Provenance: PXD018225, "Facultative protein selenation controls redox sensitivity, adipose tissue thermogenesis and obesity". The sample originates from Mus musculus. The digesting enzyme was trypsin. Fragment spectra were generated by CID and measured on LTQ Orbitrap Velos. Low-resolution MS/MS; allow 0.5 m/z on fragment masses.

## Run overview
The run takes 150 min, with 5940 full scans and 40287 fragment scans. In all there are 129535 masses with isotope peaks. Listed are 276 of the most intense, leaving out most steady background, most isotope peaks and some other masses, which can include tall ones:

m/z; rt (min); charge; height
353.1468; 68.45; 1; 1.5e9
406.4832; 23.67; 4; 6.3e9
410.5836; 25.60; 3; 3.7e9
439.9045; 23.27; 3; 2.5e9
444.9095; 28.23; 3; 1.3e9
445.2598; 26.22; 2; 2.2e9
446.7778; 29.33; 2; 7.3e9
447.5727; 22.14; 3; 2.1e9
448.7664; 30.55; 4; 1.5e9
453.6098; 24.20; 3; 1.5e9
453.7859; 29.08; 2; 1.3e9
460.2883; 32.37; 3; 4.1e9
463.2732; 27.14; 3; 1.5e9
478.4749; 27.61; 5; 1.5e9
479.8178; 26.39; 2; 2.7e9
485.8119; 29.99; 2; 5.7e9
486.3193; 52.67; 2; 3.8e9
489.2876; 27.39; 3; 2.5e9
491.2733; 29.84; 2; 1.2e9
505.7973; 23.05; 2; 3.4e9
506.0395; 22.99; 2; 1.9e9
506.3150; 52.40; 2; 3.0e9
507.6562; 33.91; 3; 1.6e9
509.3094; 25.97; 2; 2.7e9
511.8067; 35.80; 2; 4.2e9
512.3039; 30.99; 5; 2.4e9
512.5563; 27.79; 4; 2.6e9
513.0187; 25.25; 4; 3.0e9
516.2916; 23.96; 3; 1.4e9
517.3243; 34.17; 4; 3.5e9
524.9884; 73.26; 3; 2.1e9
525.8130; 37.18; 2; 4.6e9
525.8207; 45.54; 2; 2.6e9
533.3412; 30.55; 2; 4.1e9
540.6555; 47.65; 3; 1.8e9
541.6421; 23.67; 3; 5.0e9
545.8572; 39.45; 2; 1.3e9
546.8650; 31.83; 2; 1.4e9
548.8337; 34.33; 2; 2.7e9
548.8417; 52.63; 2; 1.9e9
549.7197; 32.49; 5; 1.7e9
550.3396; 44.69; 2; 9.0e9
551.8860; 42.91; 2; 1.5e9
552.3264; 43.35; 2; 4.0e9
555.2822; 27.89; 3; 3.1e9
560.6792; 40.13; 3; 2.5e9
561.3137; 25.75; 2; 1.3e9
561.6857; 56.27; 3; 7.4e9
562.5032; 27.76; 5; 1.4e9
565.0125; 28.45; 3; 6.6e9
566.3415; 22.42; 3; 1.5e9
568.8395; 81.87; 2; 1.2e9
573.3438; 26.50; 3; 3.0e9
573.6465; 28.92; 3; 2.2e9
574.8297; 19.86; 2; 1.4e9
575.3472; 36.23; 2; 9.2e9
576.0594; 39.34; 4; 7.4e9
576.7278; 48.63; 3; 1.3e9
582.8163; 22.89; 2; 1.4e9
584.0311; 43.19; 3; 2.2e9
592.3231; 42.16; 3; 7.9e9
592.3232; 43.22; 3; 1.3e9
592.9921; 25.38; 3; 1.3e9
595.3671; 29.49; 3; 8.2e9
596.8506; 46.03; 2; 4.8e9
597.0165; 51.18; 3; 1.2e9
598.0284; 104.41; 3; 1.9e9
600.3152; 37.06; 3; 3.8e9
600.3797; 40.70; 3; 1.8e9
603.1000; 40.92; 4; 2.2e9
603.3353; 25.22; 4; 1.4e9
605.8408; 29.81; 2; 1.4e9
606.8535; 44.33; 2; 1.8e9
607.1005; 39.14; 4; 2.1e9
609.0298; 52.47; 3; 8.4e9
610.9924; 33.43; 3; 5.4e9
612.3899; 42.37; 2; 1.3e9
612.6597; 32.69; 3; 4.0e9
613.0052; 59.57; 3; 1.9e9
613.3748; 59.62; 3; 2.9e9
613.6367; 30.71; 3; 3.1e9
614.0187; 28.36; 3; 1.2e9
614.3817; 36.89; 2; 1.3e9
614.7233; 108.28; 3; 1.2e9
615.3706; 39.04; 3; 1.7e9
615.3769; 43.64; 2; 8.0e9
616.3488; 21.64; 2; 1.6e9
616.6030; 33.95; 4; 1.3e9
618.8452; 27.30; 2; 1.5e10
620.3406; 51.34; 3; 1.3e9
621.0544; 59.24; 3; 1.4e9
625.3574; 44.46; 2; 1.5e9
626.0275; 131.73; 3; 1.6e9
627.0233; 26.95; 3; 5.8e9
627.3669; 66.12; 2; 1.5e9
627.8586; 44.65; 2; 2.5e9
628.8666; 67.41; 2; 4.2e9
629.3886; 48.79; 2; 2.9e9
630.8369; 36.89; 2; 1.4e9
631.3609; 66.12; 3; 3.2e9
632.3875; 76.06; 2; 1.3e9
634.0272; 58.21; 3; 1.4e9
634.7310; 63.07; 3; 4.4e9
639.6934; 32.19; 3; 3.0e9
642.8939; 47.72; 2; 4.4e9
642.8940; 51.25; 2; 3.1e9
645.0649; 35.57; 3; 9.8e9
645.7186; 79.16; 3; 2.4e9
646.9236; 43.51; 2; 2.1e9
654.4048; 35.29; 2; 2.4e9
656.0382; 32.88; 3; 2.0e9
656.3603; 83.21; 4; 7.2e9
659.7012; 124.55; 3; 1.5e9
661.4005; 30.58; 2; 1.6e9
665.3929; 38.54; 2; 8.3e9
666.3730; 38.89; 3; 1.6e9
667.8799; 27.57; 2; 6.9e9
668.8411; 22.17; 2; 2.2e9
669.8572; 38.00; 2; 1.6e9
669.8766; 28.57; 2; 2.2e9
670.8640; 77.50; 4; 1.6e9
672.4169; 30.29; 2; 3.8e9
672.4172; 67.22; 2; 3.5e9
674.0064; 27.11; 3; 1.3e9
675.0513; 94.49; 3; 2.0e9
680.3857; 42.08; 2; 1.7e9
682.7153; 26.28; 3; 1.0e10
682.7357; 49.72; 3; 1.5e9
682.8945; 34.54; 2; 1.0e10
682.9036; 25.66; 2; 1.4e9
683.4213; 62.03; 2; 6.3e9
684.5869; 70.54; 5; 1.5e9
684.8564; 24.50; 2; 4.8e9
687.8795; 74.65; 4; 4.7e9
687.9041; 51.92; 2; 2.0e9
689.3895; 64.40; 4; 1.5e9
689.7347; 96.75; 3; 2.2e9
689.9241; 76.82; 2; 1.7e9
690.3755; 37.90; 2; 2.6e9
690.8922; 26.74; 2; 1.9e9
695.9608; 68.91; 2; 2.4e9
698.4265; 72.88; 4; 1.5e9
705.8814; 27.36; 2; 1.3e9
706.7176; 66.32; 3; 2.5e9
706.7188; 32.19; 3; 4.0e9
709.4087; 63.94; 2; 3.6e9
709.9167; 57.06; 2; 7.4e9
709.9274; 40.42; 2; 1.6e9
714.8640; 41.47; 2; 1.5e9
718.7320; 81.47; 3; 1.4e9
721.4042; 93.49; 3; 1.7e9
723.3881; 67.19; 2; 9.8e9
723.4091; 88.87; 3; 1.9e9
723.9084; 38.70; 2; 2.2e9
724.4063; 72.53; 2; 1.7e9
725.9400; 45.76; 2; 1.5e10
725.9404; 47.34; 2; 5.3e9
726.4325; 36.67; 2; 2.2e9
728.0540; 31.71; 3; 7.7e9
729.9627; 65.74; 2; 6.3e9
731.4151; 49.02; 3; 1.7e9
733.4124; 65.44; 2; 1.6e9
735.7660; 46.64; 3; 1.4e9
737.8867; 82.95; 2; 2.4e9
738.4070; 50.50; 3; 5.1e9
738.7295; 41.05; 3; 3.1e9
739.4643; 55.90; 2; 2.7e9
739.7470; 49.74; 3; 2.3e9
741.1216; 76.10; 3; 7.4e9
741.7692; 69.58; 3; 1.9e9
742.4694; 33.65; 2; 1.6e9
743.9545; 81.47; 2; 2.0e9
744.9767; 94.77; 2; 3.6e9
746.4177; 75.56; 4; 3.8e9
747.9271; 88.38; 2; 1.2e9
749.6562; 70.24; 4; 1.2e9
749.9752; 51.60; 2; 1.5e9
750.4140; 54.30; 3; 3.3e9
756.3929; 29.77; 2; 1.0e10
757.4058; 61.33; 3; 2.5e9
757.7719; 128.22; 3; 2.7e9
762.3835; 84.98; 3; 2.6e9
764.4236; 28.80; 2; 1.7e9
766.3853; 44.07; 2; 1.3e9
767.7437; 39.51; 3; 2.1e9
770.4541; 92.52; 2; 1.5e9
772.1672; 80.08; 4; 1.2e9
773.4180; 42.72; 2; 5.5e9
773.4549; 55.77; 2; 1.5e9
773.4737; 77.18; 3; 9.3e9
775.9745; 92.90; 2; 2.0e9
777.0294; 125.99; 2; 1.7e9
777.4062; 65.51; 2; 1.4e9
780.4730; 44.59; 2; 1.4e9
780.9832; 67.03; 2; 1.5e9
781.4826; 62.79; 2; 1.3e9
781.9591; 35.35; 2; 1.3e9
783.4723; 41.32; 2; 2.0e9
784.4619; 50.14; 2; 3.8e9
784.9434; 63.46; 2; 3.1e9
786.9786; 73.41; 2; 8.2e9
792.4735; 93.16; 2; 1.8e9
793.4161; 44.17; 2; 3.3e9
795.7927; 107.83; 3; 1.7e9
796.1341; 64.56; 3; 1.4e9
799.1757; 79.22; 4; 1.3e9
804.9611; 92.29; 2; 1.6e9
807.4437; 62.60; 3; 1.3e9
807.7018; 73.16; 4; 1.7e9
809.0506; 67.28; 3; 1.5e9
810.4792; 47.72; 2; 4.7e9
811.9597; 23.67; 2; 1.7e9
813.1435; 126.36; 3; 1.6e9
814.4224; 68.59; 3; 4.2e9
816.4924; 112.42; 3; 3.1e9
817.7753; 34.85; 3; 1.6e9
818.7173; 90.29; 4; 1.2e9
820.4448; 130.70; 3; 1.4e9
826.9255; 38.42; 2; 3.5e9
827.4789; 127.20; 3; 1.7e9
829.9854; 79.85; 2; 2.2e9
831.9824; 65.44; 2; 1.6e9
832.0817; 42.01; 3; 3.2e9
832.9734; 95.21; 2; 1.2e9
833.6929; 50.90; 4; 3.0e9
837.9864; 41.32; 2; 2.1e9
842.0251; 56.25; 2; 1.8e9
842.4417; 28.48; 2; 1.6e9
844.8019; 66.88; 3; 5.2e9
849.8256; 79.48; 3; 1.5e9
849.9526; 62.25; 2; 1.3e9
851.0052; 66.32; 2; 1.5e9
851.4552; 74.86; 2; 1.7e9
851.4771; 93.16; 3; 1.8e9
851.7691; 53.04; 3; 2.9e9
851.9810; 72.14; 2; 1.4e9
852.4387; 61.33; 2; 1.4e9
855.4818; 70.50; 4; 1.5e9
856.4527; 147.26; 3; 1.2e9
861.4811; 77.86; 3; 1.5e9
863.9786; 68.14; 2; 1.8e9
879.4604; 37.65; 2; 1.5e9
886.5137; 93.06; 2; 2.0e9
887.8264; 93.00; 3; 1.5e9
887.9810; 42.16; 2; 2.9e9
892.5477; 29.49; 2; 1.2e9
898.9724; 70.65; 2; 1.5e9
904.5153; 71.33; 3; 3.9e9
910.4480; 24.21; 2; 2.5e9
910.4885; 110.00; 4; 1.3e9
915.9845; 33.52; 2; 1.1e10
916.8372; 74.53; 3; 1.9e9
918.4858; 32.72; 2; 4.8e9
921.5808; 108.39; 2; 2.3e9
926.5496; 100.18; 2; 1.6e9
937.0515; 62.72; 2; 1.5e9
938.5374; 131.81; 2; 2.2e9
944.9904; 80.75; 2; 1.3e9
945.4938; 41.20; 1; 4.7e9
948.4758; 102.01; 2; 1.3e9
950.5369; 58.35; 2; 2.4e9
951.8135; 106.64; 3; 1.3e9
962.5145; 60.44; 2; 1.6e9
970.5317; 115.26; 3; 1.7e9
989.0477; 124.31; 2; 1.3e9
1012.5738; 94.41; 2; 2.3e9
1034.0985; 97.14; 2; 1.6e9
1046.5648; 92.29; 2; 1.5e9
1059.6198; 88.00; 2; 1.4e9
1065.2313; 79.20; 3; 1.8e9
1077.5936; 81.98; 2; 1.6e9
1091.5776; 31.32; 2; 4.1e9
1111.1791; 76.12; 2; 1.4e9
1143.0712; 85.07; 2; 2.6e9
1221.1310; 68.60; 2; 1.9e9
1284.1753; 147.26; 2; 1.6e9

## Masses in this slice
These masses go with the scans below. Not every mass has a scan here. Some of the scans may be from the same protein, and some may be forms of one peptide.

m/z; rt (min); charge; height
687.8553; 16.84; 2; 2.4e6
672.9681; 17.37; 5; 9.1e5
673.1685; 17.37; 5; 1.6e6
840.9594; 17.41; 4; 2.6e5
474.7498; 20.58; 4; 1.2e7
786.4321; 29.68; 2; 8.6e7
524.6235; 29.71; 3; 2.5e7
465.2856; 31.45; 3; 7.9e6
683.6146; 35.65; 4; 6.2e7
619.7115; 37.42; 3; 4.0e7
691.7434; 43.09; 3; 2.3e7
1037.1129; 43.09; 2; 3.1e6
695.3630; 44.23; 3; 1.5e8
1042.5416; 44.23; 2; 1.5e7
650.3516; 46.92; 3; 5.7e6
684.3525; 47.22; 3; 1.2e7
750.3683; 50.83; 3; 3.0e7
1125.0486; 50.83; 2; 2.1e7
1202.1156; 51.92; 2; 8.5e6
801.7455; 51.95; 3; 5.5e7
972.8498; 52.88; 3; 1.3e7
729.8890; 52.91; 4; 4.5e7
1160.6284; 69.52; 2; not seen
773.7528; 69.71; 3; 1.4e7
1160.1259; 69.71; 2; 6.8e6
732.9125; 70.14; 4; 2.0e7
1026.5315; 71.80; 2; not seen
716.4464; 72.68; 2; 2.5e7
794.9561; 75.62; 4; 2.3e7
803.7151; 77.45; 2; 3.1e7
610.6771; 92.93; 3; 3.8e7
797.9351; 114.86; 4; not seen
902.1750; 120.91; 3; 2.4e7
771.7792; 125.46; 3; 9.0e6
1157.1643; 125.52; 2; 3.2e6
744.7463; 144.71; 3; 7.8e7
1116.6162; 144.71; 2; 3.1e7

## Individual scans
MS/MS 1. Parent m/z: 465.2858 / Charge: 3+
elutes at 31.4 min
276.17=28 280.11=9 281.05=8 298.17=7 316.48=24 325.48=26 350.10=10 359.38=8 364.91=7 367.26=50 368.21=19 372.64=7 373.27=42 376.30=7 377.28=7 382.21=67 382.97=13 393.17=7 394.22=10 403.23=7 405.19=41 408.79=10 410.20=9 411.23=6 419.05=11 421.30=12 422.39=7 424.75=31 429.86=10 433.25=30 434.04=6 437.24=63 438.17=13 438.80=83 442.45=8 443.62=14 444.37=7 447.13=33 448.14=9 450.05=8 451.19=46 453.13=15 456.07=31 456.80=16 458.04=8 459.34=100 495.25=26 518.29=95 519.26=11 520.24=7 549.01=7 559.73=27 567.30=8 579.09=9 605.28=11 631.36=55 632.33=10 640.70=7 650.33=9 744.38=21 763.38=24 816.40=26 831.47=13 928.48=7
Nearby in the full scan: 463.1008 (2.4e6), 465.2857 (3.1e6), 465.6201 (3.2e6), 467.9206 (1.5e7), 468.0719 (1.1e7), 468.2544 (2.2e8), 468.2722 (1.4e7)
Ion assignments: p-H2O^3 = 459.34 | y4 = 518.29 | b6^2 = 438.80 | b5^2 = 382.21 | y5 = 631.36 | b1 = 367.26 | y3 = 405.19 | y2 = 276.17 | b8^2 = 559.73 | b7^2 = 495.25 | y5^2 = 316.48 | b5 = 763.38 | y6 = 744.38 | y7 = 831.47 | y4+i = 519.26 | b6-H2O^2 = 429.86 | b4 = 650.33 | y6^2 = 372.64 | y8 = 928.48
Likeliest peptide: [TMT6plex]-HVPSLILETR 0.99
Source protein: Acetoacetyl-CoA synthetase (Aacs, Q9D2R0)

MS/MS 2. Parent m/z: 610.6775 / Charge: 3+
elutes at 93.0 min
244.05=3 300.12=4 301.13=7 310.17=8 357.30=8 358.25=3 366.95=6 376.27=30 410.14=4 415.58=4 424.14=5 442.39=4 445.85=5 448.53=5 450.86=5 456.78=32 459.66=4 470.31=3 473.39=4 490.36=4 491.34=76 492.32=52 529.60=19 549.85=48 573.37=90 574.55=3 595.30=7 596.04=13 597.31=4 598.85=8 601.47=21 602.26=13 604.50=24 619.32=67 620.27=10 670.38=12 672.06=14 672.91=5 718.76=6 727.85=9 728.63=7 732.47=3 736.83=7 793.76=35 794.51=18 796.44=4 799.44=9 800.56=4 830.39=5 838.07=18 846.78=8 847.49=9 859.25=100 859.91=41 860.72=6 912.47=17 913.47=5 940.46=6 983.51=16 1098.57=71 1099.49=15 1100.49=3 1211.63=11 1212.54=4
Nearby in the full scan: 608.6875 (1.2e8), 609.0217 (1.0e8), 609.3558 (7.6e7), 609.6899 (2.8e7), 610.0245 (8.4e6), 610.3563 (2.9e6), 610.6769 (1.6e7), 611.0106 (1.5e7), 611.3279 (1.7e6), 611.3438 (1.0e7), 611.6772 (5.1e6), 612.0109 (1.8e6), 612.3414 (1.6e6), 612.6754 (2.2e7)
Ion assignments: y2 = 491.34 | b7 = 1098.57 | y3 = 619.32 | b7^2 = 549.85 | b5^2 = 456.78 | y1 = 376.27 | b5 = 912.47 | b6 = 983.51 | b7+i = 1099.49 | b3 = 670.38 | b8 = 1211.63 | y3+i = 620.27 | b10^2 = 727.85 | y5 = 847.49 | b4 = 799.44 | y3^2 = 310.17 | y6-H2O^2 = 450.86 | y5-NH3 = 830.39 | y5^2 = 424.14 | b5+i = 913.47 | b4+i = 800.56 | b2 = 442.39 | y6^2 = 459.66 | b8+i = 1212.54 | b8-H2O^2 = 597.31 | y4 = 732.47
Likeliest peptide: [TMT6plex]-VLC[Nethylmaleimide]ELADLQDK[TMT6plex] 0.99
Source protein: T-complex protein 1 subunit alpha (Tcp1, P11983)

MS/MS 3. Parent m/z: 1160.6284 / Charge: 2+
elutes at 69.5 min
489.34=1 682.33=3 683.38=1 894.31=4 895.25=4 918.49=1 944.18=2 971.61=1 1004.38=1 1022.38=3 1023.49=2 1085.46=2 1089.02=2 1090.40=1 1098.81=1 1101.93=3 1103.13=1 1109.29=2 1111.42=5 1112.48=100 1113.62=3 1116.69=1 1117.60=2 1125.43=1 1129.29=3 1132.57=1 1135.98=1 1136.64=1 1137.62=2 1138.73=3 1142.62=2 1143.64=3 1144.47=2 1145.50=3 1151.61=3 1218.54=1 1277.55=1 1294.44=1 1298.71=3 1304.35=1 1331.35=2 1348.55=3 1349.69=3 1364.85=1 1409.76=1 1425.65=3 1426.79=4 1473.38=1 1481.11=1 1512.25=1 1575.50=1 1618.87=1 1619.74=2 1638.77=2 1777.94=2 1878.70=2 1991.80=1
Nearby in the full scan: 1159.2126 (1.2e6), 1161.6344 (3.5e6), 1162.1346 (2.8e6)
Ion assignments: y8 = 894.31 | y6 = 682.33 | y9 = 1022.38 | b12 = 1425.65 | y12 = 1348.55 | y12+i = 1349.69 | b14-H2O = 1619.74 | y9+i = 1023.49
Likeliest peptide: [TMT6plex]-VLTGTGNVNVIQPDYAMAAR picked at isotope +1 0.40; [TMT6plex]-VLTGTGNVN[Deamidated]VIQPDYAMAAR 0.30; [TMT6plex]-VLTGTGNVNVIQ[Deamidated]PDYAMAAR 0.10
Either deamidation, or the instrument picked a heavier isotope.
Source protein: Mitochondrial ribosome-associated GTPase 1 (Mtg1, Q8R2R6)

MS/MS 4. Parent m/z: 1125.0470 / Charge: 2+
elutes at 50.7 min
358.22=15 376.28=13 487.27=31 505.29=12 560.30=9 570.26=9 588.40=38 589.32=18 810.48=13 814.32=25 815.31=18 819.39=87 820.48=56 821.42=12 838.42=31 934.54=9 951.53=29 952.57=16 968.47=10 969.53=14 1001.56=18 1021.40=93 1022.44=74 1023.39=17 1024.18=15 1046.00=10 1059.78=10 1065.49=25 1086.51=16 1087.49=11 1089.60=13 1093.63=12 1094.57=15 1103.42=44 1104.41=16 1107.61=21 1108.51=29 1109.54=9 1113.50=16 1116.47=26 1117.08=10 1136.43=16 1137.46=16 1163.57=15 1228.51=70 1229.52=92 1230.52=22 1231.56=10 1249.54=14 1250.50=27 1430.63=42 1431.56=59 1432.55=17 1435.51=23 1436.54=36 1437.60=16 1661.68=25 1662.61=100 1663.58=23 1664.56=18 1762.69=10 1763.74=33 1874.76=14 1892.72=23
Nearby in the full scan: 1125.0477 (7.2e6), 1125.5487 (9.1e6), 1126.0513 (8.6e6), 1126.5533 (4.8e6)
Ion assignments: y6 = 1021.40 | y4 = 819.39 | y6+i = 1022.44 | b8 = 1228.51 | y4+i = 820.48 | b10 = 1430.63 | b3 = 588.40 | b2 = 487.27 | y11 = 1661.68 | b5 = 814.32 | y9 = 1435.51 | b3+i = 589.32 | y7 = 1136.43 | b7 = 1113.50 | b1 or y1-H2O = 358.22 | y13-NH3 = 1874.76 | y8 = 1249.54 | y1 = 376.28 | y12 = 1762.69 | b3-H2O = 570.26 | a3 = 560.30 | y5 = 934.54
Likeliest peptide: [TMT6plex]-QETPEWLDSDSC[Nethylmaleimide]QK[TMT6plex] 0.99
Source protein: WD repeat and FYVE domain-containing protein 2 (Wdfy2, Q8BUB4)

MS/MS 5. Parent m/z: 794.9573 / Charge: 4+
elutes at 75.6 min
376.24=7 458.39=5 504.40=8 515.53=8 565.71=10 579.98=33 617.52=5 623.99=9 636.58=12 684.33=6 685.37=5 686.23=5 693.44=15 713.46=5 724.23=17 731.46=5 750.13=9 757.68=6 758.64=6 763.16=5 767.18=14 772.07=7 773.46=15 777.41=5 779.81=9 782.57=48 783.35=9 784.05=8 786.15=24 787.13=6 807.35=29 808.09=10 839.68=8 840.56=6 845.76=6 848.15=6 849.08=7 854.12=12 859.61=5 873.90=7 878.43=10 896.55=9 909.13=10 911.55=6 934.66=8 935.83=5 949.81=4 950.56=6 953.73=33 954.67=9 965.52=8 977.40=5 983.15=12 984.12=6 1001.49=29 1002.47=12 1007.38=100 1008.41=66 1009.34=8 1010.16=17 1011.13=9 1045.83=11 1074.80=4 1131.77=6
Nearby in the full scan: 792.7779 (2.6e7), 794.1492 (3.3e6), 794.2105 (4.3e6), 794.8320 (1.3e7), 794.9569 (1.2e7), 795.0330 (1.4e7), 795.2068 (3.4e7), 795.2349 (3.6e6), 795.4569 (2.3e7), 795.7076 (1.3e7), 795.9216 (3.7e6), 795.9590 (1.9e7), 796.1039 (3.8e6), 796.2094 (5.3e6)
Ion assignments: y6 = 1007.38 | y6+i = 1008.41 | y11^2 = 782.57 | y14^2 = 953.73 | b6^2 = 579.98 | b10^2 = 807.35 | b15^3 = 724.23 | y15^2 = 1010.16 | y11-H2O^2 = 773.46 | b8^2 = 693.44 | b16^3 = 767.18 | b7^2 = 636.58 | y5 = 878.43 | y13^2 = 896.55 | b9^2 = 750.13 | b5^2 = 515.53 | y1 = 376.24 | y17^2 = 1131.77 | y4 = 731.46 | y4-H2O = 713.46 | b4^2 = 458.39 | y3 = 617.52 | y16^2 = 1074.80
Likeliest peptide: [TMT6plex]-SQIK[TMT6plex]NEINIDTLARDEFNLQK[TMT6plex] 0.99
Source protein: ER membrane protein complex subunit 1 (Emc1, Q8C7X2)

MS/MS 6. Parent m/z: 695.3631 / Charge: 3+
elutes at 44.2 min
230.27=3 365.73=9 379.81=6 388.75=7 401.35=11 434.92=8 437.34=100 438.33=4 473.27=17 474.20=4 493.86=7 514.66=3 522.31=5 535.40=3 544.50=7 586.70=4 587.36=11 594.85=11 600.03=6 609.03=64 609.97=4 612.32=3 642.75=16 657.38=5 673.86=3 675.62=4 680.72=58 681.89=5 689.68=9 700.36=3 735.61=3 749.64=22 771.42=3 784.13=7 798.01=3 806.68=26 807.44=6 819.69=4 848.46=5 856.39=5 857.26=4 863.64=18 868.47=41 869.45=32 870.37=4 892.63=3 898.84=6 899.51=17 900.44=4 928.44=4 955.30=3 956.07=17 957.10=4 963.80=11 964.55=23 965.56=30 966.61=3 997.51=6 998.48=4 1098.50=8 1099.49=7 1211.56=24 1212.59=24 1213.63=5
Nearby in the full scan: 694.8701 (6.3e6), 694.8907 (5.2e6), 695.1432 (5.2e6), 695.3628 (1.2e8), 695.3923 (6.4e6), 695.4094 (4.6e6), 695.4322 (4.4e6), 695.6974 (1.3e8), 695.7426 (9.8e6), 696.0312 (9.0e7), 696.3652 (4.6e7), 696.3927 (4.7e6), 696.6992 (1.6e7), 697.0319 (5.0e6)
Ion assignments: b6^2 = 437.34 | b9^2 = 609.03 | y7 = 868.47 | y13^2 = 806.68 | y10 = 1211.56 | b12^2 = 749.64 | b13^2 = 863.64 | b3 = 473.27 | y4 = 587.36 | p-H2O^3 = 689.68 | y9 = 1098.50 | y7^2 = 434.92 | b7^2 = 493.86 | b8^2 = 544.50 | y9+i = 1099.49 | b14^2 = 898.84 | b5^2 = 379.81 | y8 = 997.51 | b10^2 = 657.38 | b6-NH3 = 856.39 | b3+i = 474.20 | y8+i = 998.48 | b4-NH3 = 612.32 | y5 = 700.36 | y15^2 = 892.63 | y6 = 771.42
Likeliest peptide: [TMT6plex]-AGDREDITEPAIC[Nethylmaleimide]ALR 0.99
Source protein: Catenin beta-1 (Ctnnb1, Q02248)

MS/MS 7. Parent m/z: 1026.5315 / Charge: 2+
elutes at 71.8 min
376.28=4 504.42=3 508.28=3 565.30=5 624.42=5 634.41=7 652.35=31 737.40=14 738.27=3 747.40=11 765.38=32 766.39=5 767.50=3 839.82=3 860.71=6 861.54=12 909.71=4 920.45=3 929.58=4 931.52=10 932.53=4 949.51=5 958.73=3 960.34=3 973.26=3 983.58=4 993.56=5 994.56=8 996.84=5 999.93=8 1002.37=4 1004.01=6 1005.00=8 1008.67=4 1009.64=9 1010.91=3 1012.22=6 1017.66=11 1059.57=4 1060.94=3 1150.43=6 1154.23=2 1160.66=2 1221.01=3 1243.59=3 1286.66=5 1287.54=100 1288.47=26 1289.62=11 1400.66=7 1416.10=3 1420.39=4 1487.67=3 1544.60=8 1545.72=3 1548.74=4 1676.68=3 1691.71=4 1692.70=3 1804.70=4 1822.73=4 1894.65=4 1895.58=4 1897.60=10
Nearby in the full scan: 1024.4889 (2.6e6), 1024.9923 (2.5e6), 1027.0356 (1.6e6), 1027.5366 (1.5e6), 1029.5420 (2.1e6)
Ion assignments: y8 = 1287.54 | b5 = 765.38 | b4 = 652.35 | y8+i = 1288.47 | a5 = 737.40 | b5-H2O = 747.40 | p-H2O^2 = 1017.66 | y5 = 931.52 | y11 = 1544.60 | y9 = 1400.66 | b4-H2O = 634.41 | a4 = 624.42 | b5+i = 766.39 | b3 = 565.30 | b7 = 993.56 | y12 = 1691.71 | y6 = 1059.57 | b11 = 1548.74 | y1 = 376.28 | y5+i = 932.53 | y10 = 1487.67 | b2 = 508.28 | y11+i = 1545.72 | b12 = 1676.68 | y12+i = 1692.70 | y2 = 504.42
Likeliest peptide: [TMT6plex]-MFGSIPMQAC[Nethylmaleimide]QQK[TMT6plex] 0.99
Source protein: Zinc finger CCHC domain-containing protein 8 (Zcchc8, Q9CYA6)

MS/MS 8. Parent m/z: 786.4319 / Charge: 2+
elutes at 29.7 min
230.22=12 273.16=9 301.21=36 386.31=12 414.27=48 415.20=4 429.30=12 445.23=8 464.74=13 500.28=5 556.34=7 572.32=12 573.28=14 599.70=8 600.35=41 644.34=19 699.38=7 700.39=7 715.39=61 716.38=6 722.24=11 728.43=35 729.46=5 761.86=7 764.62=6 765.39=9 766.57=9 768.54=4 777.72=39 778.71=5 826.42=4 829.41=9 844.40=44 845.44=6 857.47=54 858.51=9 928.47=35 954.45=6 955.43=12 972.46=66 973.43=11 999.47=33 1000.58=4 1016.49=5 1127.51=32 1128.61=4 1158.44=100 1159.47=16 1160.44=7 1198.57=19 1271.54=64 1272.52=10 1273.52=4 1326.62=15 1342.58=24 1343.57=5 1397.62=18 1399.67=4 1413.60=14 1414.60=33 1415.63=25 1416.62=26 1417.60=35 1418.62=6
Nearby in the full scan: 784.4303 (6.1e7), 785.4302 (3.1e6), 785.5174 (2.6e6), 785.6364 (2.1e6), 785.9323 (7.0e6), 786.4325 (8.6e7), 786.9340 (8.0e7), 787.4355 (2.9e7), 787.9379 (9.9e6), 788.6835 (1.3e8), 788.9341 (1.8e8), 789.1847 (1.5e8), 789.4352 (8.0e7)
Ion assignments: y10 = 1158.44 | y9 = 972.46 | y11 = 1271.54 | y7 = 715.39 | b5 = 857.47 | b2 = 414.27 | y8 = 844.40 | b3 = 600.35 | p-H2O^2 = 777.72 | b1 = 301.21 | b6 = 928.47 | b4 = 728.43 | b7 = 999.47 | b8 = 1127.51 | y6 = 644.34 | b9 = 1198.57 | b11 = 1397.62 | y10+i = 1159.47 | b10 = 1326.62 | y5 = 573.28 | y9-NH3 = 955.43 | a3 = 572.32 | a2 = 386.31 | y9+i = 973.43 | y11+i = 1272.52 | a5 = 829.41 | a1 = 273.16 | b5+i = 858.51 | y4 = 445.23 | a4 = 700.39 | y5-NH3 = 556.34 | y7+i = 716.38 | y9-H2O = 954.45 | y8+i = 845.44 | b4+i = 729.46 | b7+i = 1000.58 | y8-H2O = 826.42 | b2+i = 415.20 | b8+i = 1128.61
Likeliest peptide: [TMT6plex]-ALWQEAAQAQAR 0.99
Source protein: a variant or close relative of Gag protein (gag, Q7TQ39)

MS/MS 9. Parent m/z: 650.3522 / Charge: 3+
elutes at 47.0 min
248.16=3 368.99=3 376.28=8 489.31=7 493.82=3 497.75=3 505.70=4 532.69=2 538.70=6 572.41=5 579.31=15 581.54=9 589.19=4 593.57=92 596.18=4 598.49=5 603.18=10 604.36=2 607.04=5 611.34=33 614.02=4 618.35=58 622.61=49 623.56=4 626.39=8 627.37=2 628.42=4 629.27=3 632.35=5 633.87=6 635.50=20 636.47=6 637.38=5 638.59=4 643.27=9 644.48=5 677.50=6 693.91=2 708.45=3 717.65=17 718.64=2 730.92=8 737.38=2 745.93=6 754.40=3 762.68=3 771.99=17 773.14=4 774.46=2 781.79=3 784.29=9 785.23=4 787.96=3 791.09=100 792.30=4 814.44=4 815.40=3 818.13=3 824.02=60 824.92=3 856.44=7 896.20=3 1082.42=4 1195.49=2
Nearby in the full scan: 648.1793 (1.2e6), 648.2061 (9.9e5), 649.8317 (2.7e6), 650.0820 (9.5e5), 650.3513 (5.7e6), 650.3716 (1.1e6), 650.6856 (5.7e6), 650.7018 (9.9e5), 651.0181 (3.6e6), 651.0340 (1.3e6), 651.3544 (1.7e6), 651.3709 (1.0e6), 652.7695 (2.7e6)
Ion assignments: y1 = 376.28 | y3 = 626.39 | b13^2 = 730.92 | y2 = 489.31 | y10^2 = 633.87 | y12^2 = 745.93 | y11^2 = 677.50 | b10 = 1082.42 | b4 = 596.18 | y3+i = 627.37 | b11 = 1195.49
Likeliest peptide: C[Nethylmaleimide]MVHSAGGTLIQHLK[TMT6plex] 0.90
Source protein: Acetoacetyl-CoA synthetase (Aacs, Q9D2R0)

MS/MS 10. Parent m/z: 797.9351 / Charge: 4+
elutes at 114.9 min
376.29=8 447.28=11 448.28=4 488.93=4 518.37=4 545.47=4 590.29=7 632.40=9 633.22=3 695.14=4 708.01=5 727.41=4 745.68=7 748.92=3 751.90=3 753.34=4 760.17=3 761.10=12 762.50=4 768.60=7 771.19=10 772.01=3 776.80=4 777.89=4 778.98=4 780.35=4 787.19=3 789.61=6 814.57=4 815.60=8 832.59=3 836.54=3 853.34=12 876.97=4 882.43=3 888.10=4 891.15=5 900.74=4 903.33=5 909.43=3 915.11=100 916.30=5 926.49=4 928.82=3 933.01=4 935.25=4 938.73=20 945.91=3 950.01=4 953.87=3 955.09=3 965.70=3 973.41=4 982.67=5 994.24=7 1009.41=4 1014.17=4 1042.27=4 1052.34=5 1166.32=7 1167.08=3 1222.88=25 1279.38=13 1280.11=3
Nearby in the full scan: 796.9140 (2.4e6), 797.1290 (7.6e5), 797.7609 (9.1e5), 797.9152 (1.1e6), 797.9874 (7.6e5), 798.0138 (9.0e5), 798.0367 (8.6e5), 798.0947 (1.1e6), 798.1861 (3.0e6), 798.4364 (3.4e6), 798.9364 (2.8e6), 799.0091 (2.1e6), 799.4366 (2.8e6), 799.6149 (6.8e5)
Ion assignments: b21^3 = 915.11 | b18^2 = 1222.88 | b19^2 = 1279.38 | y2 = 447.28 | y4 = 632.40 | y1 = 376.29 | y3 = 518.37 | y2+i = 448.28 | y4+i = 633.22
Likeliest peptide: [TMT6plex]-YINENLIINTDELGRDC[Nethylmaleimide]LINAAK[TMT6plex] 0.99
Source protein: T-complex protein 1 subunit alpha (Tcp1, P11983)

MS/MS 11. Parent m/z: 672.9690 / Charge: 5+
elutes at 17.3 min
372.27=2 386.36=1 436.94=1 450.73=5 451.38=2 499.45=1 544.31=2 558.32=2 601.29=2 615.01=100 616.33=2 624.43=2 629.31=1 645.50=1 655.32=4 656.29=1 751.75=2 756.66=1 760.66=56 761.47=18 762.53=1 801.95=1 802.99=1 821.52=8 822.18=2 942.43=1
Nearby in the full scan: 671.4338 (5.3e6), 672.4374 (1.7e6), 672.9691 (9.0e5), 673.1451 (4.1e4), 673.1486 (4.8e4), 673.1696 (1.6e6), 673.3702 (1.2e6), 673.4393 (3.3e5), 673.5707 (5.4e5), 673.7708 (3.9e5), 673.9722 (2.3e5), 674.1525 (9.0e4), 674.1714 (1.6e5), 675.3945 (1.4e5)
Ion assignments: b14^3 = 615.01 | y14^2 = 760.66 | y23^3 = 821.52 | b5^2 = 450.73 | b3-H2O = 624.43
Likeliest peptide: [TMT6plex]-QRQEEPPPGPQRPDPPASAAAGPGNPK[TMT6plex]R 0.90
Source protein: Telomerase RNA component interacting RNase (Trir, Q9D735)

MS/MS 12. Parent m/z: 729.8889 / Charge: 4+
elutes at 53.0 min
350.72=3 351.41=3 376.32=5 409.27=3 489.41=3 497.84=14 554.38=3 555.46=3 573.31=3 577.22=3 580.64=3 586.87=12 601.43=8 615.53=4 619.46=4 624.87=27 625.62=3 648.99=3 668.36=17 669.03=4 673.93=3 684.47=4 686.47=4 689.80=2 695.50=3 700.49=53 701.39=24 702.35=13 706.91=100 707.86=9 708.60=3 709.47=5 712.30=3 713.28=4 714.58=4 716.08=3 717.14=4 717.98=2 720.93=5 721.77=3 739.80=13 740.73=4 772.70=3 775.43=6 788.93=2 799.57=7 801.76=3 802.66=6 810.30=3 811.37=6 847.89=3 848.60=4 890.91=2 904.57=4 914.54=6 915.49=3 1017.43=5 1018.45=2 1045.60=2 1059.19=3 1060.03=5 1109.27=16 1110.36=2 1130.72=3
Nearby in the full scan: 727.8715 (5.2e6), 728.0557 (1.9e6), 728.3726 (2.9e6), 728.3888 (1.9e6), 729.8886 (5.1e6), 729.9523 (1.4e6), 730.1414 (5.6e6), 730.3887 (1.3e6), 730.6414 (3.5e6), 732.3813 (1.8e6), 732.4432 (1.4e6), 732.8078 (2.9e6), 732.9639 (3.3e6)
Ion assignments: b13^3 = 706.91 | y4 = 700.49 | b11^3 = 624.87 | y4+i = 701.39 | b6^2 or b12^3 = 668.36 | b14^2 = 1109.27 | b4^2 = 497.84 | b14^3 = 739.80 | b10^3 = 586.87 | y5 = 799.57 | y6 = 914.54 | y1 = 376.32 | y9^2 = 648.99 | y2 = 489.41 | y6+i = 915.49 | y7 = 1045.60
Likeliest peptide: [TMT6plex]-K[TMT6plex]YEDIC[Nethylmaleimide]PSTHNMDVPNIK[TMT6plex] 0.99
Source protein: Eukaryotic translation initiation factor 5A-1 (Eif5a, P63242) (or a close relative)

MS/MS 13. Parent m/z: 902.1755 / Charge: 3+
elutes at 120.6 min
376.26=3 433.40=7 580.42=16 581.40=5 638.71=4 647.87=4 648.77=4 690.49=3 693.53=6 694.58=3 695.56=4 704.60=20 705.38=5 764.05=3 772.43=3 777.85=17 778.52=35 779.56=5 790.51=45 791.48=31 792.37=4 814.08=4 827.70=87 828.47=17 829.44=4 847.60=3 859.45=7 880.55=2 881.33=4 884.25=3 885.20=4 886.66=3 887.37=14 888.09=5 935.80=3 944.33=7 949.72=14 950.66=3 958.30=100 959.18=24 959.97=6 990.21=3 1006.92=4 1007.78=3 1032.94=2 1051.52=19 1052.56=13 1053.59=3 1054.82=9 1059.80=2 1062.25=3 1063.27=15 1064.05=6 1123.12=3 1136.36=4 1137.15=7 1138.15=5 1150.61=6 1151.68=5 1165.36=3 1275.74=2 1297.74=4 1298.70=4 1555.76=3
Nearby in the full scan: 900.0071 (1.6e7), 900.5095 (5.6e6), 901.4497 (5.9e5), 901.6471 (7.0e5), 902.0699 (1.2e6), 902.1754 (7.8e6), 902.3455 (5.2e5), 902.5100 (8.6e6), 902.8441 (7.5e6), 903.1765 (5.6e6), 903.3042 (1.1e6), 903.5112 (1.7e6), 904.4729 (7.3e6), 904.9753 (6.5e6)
Ion assignments: b13^2 = 958.30 | b11^2 = 827.70 | y5 = 790.51 | b9^2 = 704.60 | y7 = 1051.52 | b10^2 = 777.85 | y3 = 580.42 | b15^2 = 1063.27 | y14^2 = 887.37 | y7+i = 1052.56 | y2 = 433.40 | y8 = 1150.61 | y4 = 693.53 | y3+i = 581.40 | y8+i = 1151.68 | y9 = 1297.74 | b8^2 = 647.87 | y9+i = 1298.70 | b17^2 = 1165.36 | y1 = 376.26 | y4+i = 694.58
Likeliest peptide: [TMT6plex]-DK[TMT6plex]ETGMSSLFVFNPIFGK[TMT6plex] 0.99
Source protein: ER membrane protein complex subunit 1 (Emc1, Q8C7X2)

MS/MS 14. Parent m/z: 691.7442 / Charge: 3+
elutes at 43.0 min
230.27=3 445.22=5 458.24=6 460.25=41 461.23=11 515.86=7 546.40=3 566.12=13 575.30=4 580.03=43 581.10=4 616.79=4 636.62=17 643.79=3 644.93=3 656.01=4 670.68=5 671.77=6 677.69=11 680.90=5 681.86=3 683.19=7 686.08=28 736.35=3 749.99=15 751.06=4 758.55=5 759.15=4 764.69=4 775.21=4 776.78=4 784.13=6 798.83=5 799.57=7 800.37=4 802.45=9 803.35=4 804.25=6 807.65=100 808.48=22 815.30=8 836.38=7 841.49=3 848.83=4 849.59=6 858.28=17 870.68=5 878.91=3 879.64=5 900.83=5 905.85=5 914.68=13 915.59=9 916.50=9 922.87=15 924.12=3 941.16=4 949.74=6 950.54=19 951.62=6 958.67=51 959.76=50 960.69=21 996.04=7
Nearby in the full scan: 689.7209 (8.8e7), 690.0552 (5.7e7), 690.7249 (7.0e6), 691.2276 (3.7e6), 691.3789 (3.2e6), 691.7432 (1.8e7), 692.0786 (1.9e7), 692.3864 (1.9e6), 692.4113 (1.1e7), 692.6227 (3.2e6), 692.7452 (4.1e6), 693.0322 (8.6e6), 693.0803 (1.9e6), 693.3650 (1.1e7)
Against scan 5, this peptide measures about 1103.59 Da lighter. Shared peaks include scan 5's b7^2, b9^2 and b10^2.
Ion assignments: b10^2 = 807.65 | y10^2 or b6^2 = 580.03 | y4 = 460.25 | p-H2O^3 = 686.08 | b13^2 = 950.54 | b7^2 = 636.62 | b11^2 = 858.28 | b9^2 = 749.99 | b12^2 = 914.68 | y4+i = 461.23 | y7 = 802.45 | y12^2 = 815.30 | b2 = 445.22 | y11^2 = 758.55 | y7+i = 803.35 | y5 = 575.30
Likeliest peptide: [TMT6plex]-SQIK[TMT6plex]NEINIDTLAR 0.99
Source protein: ER membrane protein complex subunit 1 (Emc1, Q8C7X2)

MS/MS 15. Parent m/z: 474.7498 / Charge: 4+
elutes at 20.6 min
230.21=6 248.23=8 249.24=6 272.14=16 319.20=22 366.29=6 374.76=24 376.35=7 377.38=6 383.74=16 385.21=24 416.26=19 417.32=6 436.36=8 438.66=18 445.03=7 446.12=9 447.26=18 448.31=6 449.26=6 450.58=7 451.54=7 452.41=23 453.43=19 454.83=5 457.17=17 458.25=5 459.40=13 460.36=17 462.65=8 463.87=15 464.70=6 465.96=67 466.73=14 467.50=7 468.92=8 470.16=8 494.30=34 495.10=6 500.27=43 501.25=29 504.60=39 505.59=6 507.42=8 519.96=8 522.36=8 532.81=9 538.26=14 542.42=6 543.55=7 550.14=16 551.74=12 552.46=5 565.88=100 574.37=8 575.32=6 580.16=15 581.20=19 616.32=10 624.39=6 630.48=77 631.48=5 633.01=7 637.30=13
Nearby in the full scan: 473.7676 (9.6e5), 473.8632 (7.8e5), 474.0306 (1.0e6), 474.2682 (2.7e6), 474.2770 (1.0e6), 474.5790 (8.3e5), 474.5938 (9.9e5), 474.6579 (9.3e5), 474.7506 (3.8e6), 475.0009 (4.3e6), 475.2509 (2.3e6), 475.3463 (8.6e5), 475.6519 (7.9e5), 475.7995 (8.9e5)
Ion assignments: b5^2 = 565.88 | b6^2 = 630.48 | y4 = 500.27 | b8^3 = 504.60 | y9^3 = 494.30 | y3 = 385.21 | y5^2 = 319.20 | b2 = 416.26 | y6^2 = 383.74 | y2 = 272.14 | y5 = 637.30 | a3 = 616.32 | b2+i = 417.32
Likeliest peptide: [TMT6plex]-ADC[Nethylmaleimide]K[TMT6plex]EEHDIPR 0.99
Source protein: Inorganic pyrophosphatase 2, mitochondrial (Ppa2, Q91VM9)

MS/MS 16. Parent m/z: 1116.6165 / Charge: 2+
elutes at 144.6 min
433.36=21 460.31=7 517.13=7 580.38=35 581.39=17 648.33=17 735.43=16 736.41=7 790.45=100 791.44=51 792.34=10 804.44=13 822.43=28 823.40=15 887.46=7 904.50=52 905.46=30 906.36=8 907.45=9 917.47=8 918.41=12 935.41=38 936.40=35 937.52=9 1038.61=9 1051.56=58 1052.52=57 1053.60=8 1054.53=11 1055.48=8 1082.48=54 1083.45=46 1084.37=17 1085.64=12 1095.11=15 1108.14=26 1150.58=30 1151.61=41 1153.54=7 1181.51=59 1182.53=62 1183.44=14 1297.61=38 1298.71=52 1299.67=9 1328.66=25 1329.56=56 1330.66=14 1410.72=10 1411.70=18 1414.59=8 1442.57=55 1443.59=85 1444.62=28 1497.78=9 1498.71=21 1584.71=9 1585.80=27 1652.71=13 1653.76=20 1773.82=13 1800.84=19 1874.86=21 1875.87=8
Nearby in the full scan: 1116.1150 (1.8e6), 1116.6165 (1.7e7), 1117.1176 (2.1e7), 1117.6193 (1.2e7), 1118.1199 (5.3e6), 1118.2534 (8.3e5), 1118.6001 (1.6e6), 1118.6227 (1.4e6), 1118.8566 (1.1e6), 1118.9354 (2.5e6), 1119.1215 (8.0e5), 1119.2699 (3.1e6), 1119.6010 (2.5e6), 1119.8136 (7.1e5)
Against scan 13, the neutral mass is about 472.29 Da lighter. Shared peaks include scan 13's y2, y3, y5, y7, y8 and y9.
Ion assignments: y5 = 790.45 | b9 = 1181.51 | y7 = 1051.56 | b11 = 1442.57 | b8 = 1082.48 | y6 = 904.50 | y5+i = 791.44 | b8+i = 1083.45 | y9 = 1297.61 | b7 = 935.41 | y3 = 580.38 | y8 = 1150.58 | y6+i = 905.46 | b6 = 822.43 | b10 = 1328.66 | y2 = 433.36 | y3+i = 581.39 | b4 = 648.33 | b5 = 735.43 | b6+i = 823.40 | b6-H2O = 804.44 | b13 = 1652.71 | b7-NH3 = 918.41 | a8 = 1054.53 | y10 = 1410.72 | y11 = 1497.78 | a7 = 907.45 | y12 = 1584.71 | b7-H2O = 917.47 | b2 = 460.31 | a9 = 1153.54 | y6-NH3 = 887.46 | b3 = 517.13 | b5+i = 736.41
Likeliest peptide: [TMT6plex]-ETGMSSLFVFNPIFGK[TMT6plex] 0.99
Source protein: ER membrane protein complex subunit 1 (Emc1, Q8C7X2)

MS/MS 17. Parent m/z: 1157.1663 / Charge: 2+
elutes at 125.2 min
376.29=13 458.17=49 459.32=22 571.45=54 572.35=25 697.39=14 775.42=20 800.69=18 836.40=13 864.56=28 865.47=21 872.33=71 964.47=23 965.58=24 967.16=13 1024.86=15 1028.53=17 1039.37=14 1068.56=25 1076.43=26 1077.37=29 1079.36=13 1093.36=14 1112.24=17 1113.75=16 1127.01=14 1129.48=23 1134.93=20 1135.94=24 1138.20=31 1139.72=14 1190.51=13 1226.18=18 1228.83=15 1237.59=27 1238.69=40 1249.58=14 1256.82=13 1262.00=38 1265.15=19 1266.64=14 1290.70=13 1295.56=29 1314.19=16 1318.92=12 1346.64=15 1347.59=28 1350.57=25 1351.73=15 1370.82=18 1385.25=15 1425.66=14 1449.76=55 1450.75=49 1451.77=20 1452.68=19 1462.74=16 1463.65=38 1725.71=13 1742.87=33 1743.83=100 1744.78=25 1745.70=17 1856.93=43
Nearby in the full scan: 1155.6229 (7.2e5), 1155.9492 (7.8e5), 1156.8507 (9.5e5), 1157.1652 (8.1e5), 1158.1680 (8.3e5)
Ion assignments: y15^2 = 872.33 | y12 = 1449.76 | b3 = 571.45 | b2 = 458.17 | y12+i = 1450.75 | y15 = 1742.87 | b6 = 864.56 | y10 = 1237.59 | b8 = 1076.43 | b3+i = 572.35 | y7 = 964.47 | y8 = 1079.36 | y1 = 376.29 | a6 = 836.40
Likeliest peptide: [TMT6plex]-LDLPPVPDSADFSGLAIK[TMT6plex] 0.90
Source protein: Gamma-tubulin complex component 6 (Tubgcp6, G5E8P0)

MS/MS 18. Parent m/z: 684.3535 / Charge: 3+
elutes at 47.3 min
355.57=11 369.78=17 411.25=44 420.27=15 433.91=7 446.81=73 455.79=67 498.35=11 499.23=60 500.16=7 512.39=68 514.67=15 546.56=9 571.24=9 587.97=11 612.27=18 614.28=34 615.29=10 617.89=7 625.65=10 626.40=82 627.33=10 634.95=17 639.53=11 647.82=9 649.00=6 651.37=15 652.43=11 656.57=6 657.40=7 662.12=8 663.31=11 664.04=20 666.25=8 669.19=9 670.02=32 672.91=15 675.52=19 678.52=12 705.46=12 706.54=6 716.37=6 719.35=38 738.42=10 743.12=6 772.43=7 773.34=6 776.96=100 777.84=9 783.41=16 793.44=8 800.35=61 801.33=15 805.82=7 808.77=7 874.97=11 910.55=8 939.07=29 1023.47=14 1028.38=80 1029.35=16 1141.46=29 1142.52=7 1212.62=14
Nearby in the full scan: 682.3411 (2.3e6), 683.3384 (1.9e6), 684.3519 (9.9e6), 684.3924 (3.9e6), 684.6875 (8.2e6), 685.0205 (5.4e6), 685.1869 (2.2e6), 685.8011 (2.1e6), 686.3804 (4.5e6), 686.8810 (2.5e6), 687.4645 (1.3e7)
Ion assignments: b12^2 = 776.96 | b10^2 = 626.40 | y7 = 1028.38 | b8-H2O^2 = 446.81 | b9^2 = 512.39 | b8^2 = 455.79 | y6 = 800.35 | y4 = 499.23 | b11^2 = 719.35 | y5 = 614.28 | y8 = 1141.46 | b15^2 = 939.07 | b6^2 = 369.78 | y7+i = 1029.35 | y6+i = 801.33 | b7^2 = 420.27 | y7^2 = 514.67 | y9 = 1212.62 | b9 = 1023.47 | p-H2O^3 = 678.52 | b14^2 = 874.97 | y5+i = 615.29 | b6 = 738.42 | y8^2 = 571.24 | b8 = 910.55 | y8+i = 1142.52 | y10^2 = 657.40 | y4+i = 500.16
Likeliest peptide: [TMT6plex]-GHTGGVTALC[Nethylmaleimide]WDPVQR 0.99
Source protein: WD repeat and FYVE domain-containing protein 2 (Wdfy2, Q8BUB4)

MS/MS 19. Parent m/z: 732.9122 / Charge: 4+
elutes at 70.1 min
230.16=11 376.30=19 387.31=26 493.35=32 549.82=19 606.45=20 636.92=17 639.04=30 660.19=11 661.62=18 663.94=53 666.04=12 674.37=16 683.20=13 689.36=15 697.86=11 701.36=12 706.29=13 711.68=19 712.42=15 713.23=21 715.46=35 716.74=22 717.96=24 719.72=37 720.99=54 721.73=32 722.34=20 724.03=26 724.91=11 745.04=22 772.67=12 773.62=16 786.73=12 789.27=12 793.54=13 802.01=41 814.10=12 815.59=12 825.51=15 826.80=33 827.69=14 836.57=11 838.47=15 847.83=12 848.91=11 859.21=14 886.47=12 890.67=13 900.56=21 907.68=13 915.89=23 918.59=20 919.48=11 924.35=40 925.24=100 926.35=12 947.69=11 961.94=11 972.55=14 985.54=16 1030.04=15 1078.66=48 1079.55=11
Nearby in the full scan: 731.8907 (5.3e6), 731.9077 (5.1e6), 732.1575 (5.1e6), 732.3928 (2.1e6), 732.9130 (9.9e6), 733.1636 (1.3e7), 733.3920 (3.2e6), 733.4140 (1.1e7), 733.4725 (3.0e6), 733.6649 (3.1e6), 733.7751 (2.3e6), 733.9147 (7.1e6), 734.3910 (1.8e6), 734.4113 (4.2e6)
Ion assignments: b8^2 = 720.99 | b7^2 = 663.94 | y16^2 = 1078.66 | y11^2 = 802.01 | y16^3 = 719.72 | b10^2 = 826.80 | y6^2 = 493.35 | y8^2 = 639.04 | b2^2 = 387.31 | y13^2 = 915.89 | y10^2 = 745.04 | b6^2 = 606.45 | b5^2 = 549.82 | b2 = 773.62 | y6 = 985.54 | y15^2 = 1030.04 | b12^2 or y14-H2O^2 = 972.55 | y4 = 815.59
Likeliest peptide: [TMT6plex]-WK[TMT6plex]PPMIDNPN[Deamidated]YQGIWK[TMT6plex]PR 0.65; [TMT6plex]-WK[TMT6plex]PPMIDNPNYQ[Deamidated]GIWK[TMT6plex]PR 0.30
The peaks do not settle the modification site.
Source protein: Calnexin (Canx, P35564)

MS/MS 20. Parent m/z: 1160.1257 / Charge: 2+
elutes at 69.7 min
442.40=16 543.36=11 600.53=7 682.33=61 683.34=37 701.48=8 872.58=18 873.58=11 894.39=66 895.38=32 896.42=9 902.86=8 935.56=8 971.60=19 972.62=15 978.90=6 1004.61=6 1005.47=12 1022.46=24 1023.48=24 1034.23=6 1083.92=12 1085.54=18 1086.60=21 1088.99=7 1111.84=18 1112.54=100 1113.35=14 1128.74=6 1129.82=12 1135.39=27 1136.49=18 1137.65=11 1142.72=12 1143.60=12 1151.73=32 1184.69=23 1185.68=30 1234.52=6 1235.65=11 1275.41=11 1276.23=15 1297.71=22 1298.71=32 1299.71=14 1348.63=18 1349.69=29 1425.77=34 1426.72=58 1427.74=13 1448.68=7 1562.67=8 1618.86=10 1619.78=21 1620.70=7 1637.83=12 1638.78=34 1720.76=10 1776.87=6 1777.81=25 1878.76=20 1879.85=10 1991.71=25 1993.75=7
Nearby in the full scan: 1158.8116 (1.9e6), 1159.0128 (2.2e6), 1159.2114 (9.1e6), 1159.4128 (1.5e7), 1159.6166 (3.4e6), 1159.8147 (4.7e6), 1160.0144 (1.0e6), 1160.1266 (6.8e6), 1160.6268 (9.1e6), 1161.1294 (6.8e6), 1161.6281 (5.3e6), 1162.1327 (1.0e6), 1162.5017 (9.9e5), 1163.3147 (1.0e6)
Ion assignments: y8 = 894.39 | y6 = 682.33 | b12 = 1425.77 | y8+i = 895.38 | y9 = 1022.46 | b10 = 1184.69 | b11 = 1297.71 | b8 = 971.60 | b9 = 1085.54 | b7 = 872.58 | y12 = 1348.63 | b2 = 442.40 | b14 = 1637.83 | y9-NH3 = 1005.47 | b7+i = 873.58 | b3 = 543.36 | y15 = 1618.86 | b5 = 701.48 | b4 = 600.53 | y9-H2O = 1004.61 | y17 = 1776.87 | y11 = 1234.52
Likeliest peptide: [TMT6plex]-VLTGTGNVNVIQPDYAMAAR 0.99
Source protein: Mitochondrial ribosome-associated GTPase 1 (Mtg1, Q8R2R6)

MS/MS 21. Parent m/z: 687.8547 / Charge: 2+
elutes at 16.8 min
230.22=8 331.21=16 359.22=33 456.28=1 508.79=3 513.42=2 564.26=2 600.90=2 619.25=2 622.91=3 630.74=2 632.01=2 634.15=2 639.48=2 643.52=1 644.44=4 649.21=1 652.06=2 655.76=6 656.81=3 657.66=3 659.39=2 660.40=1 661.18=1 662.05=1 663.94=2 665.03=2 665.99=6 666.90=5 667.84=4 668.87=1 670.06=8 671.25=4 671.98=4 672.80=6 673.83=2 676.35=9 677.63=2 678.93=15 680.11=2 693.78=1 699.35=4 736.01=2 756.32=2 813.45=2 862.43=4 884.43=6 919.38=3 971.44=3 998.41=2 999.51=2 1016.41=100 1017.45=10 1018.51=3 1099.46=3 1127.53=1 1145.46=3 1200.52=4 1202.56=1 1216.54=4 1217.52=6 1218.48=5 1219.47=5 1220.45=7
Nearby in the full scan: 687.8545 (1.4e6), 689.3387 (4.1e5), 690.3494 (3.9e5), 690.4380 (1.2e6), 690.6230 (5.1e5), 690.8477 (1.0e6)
Ion assignments: y10 = 1016.41 | b1 = 359.22 | a1 = 331.21 | p-H2O^2 = 678.93 | y10+i = 1017.45 | y7 = 676.35 | b7 = 884.43 | b4 = 699.35 | b10 = 1200.52 | y8 = 862.43 | y10^2 = 508.79 | y9 = 919.38 | b8 = 971.44 | b9 = 1099.46 | b6 = 813.45 | b3 = 513.42 | b5 = 756.32
Likeliest peptide: [TMT6plex]-EPGWGGASQTR 0.99
Source protein: Integral membrane protein GPR137 (Gpr137, Q80ZU9)

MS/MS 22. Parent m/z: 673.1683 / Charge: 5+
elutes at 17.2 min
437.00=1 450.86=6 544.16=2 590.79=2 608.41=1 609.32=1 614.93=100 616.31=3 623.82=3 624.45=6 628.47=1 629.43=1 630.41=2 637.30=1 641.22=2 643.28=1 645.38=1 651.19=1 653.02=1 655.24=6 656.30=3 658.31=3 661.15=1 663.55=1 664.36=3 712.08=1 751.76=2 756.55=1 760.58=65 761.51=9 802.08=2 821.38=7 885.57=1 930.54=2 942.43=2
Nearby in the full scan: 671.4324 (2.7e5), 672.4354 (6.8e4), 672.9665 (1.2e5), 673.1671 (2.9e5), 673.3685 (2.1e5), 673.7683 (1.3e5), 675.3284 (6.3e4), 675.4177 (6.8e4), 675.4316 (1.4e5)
Ion assignments: b14^3 = 614.93 | y14^2 = 760.58 | y23^3 = 821.38 | b5^2 = 450.86
Likeliest peptide: [TMT6plex]-QRQEEPPPGPQRPDPPASAAAGPGNPK[TMT6plex]R picked at isotope +1 0.90
Source protein: Telomerase RNA component interacting RNase (Trir, Q9D735)

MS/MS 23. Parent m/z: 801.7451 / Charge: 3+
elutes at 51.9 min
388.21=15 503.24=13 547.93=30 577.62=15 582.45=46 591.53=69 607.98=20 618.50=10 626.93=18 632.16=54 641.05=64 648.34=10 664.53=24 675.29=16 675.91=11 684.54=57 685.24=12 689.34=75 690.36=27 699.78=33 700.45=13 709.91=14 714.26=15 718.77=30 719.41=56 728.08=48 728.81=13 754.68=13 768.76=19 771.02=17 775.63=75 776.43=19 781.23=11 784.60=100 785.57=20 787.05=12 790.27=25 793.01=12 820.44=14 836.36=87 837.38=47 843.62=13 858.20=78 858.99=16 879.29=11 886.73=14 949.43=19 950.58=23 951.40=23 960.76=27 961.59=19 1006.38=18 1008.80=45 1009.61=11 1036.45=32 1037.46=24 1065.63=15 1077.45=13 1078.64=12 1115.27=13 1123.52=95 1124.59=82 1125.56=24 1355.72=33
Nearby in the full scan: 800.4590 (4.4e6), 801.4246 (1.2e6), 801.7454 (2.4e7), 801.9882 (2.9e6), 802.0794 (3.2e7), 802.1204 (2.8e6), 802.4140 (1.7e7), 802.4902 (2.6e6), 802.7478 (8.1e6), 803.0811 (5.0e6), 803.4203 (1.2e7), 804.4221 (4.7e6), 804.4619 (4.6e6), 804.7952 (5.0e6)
Ion assignments: b13^2 = 784.60 | y10 = 1123.52 | y7 = 836.36 | y10+i = 1124.59 | b14^2 = 858.20 | b13-H2O^2 = 775.63 | y6 = 689.34 | b9^2 = 591.53 | b10^2 = 641.05 | b11^2 = 684.54 | y13^2 = 719.41 | y5 = 632.16 | b12^2 = 728.08 | y7+i = 837.38 | b17^2 = 1008.80 | y9 = 1036.45 | b8^2 = 547.93 | y6+i = 690.36 | y9+i = 1037.46 | y8 = 949.43 | b11-H2O^2 = 675.29 | y3 = 388.21 | b18^2 = 1065.63 | b15^2 = 886.73 | b19^2 = 1115.27 | y4 = 503.24
Likeliest peptide: [TMT6plex]-RATSSFSQSVSSLFGEDNVR 0.99
Source protein: BRI3-binding protein (Bri3bp, Q8BXV2)

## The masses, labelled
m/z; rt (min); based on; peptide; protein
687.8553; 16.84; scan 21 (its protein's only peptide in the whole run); [TMT6plex]-EPGWGGASQTR; Gpr137 (rests on one peptide)
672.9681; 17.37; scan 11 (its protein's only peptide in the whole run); [TMT6plex]-QRQEEPPPGPQRPDPPASAAAGPGNPK[TMT6plex]R; Trir (rests on one peptide)
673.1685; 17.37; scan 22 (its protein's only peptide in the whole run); [TMT6plex]-QRQEEPPPGPQRPDPPASAAAGPGNPK[TMT6plex]R picked at isotope +1; Trir (rests on one peptide)
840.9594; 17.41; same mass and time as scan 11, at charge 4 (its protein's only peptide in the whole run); [TMT6plex]-QRQEEPPPGPQRPDPPASAAAGPGNPK[TMT6plex]R; Trir (rests on one peptide)
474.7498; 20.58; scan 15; [TMT6plex]-ADC[Nethylmaleimide]K[TMT6plex]EEHDIPR; Ppa2
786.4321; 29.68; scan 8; [TMT6plex]-ALWQEAAQAQAR; a variant or close relative of gag
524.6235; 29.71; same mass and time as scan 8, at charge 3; [TMT6plex]-ALWQEAAQAQAR; a variant or close relative of gag
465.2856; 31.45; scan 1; [TMT6plex]-HVPSLILETR; Aacs
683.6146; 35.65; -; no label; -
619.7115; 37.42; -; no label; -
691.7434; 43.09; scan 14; [TMT6plex]-SQIK[TMT6plex]NEINIDTLAR; Emc1
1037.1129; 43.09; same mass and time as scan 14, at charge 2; [TMT6plex]-SQIK[TMT6plex]NEINIDTLAR; Emc1
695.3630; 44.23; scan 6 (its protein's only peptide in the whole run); [TMT6plex]-AGDREDITEPAIC[Nethylmaleimide]ALR; Ctnnb1 (rests on one peptide)
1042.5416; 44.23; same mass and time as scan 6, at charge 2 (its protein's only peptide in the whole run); [TMT6plex]-AGDREDITEPAIC[Nethylmaleimide]ALR; Ctnnb1 (rests on one peptide)
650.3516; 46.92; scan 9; C[Nethylmaleimide]MVHSAGGTLIQHLK[TMT6plex]; Aacs
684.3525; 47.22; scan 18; [TMT6plex]-GHTGGVTALC[Nethylmaleimide]WDPVQR; Wdfy2
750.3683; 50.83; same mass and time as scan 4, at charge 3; [TMT6plex]-QETPEWLDSDSC[Nethylmaleimide]QK[TMT6plex]; Wdfy2
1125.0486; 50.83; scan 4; [TMT6plex]-QETPEWLDSDSC[Nethylmaleimide]QK[TMT6plex]; Wdfy2
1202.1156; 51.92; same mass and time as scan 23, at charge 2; [TMT6plex]-RATSSFSQSVSSLFGEDNVR; Bri3bp
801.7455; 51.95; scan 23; [TMT6plex]-RATSSFSQSVSSLFGEDNVR; Bri3bp
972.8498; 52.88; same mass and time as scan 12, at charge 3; [TMT6plex]-K[TMT6plex]YEDIC[Nethylmaleimide]PSTHNMDVPNIK[TMT6plex]; Eif5a (or a close relative)
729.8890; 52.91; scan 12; [TMT6plex]-K[TMT6plex]YEDIC[Nethylmaleimide]PSTHNMDVPNIK[TMT6plex]; Eif5a (or a close relative)
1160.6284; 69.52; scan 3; [TMT6plex]-VLTGTGNVNVIQPDYAMAAR picked at isotope +1 (uncertain); Mtg1
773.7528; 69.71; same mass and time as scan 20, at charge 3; [TMT6plex]-VLTGTGNVNVIQPDYAMAAR; Mtg1
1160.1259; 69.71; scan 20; [TMT6plex]-VLTGTGNVNVIQPDYAMAAR; Mtg1
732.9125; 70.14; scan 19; [TMT6plex]-WK[TMT6plex]PPMIDNPN[Deamidated]YQGIWK[TMT6plex]PR (site uncertain); Canx
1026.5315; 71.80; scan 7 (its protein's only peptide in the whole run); [TMT6plex]-MFGSIPMQAC[Nethylmaleimide]QQK[TMT6plex]; Zcchc8 (rests on one peptide)
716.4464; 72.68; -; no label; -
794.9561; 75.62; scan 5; [TMT6plex]-SQIK[TMT6plex]NEINIDTLARDEFNLQK[TMT6plex]; Emc1
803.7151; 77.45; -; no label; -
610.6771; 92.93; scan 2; [TMT6plex]-VLC[Nethylmaleimide]ELADLQDK[TMT6plex]; Tcp1
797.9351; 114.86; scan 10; [TMT6plex]-YINENLIINTDELGRDC[Nethylmaleimide]LINAAK[TMT6plex]; Tcp1
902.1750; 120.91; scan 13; [TMT6plex]-DK[TMT6plex]ETGMSSLFVFNPIFGK[TMT6plex]; Emc1
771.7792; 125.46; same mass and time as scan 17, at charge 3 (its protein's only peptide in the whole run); [TMT6plex]-LDLPPVPDSADFSGLAIK[TMT6plex]; Tubgcp6 (rests on one peptide)
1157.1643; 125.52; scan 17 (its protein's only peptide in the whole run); [TMT6plex]-LDLPPVPDSADFSGLAIK[TMT6plex]; Tubgcp6 (rests on one peptide)
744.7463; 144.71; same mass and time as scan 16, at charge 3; [TMT6plex]-ETGMSSLFVFNPIFGK[TMT6plex]; Emc1
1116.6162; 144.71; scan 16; [TMT6plex]-ETGMSSLFVFNPIFGK[TMT6plex]; Emc1

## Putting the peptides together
- Scans 1 and 9: 2 peptides of Acetoacetyl-CoA synthetase (Aacs, Q9D2R0). These scans cover residues 299-313 and 615-624 of its 672 residues.
- Scans 2 and 10: 2 peptides of T-complex protein 1 subunit alpha (Tcp1, P11983). These scans cover residues 74-84 and 131-153 of its 556 residues.
- Scans 4 and 18: 2 peptides of WD repeat and FYVE domain-containing protein 2 (Wdfy2, Q8BUB4). These scans cover residues 197-212 and 276-289 of its 400 residues.
- Scans 5, 13, 14 and 16: 4 peptides of ER membrane protein complex subunit 1 (Emc1, Q8C7X2). These scans cover residues 518-538 and 597-614 of its 997 residues.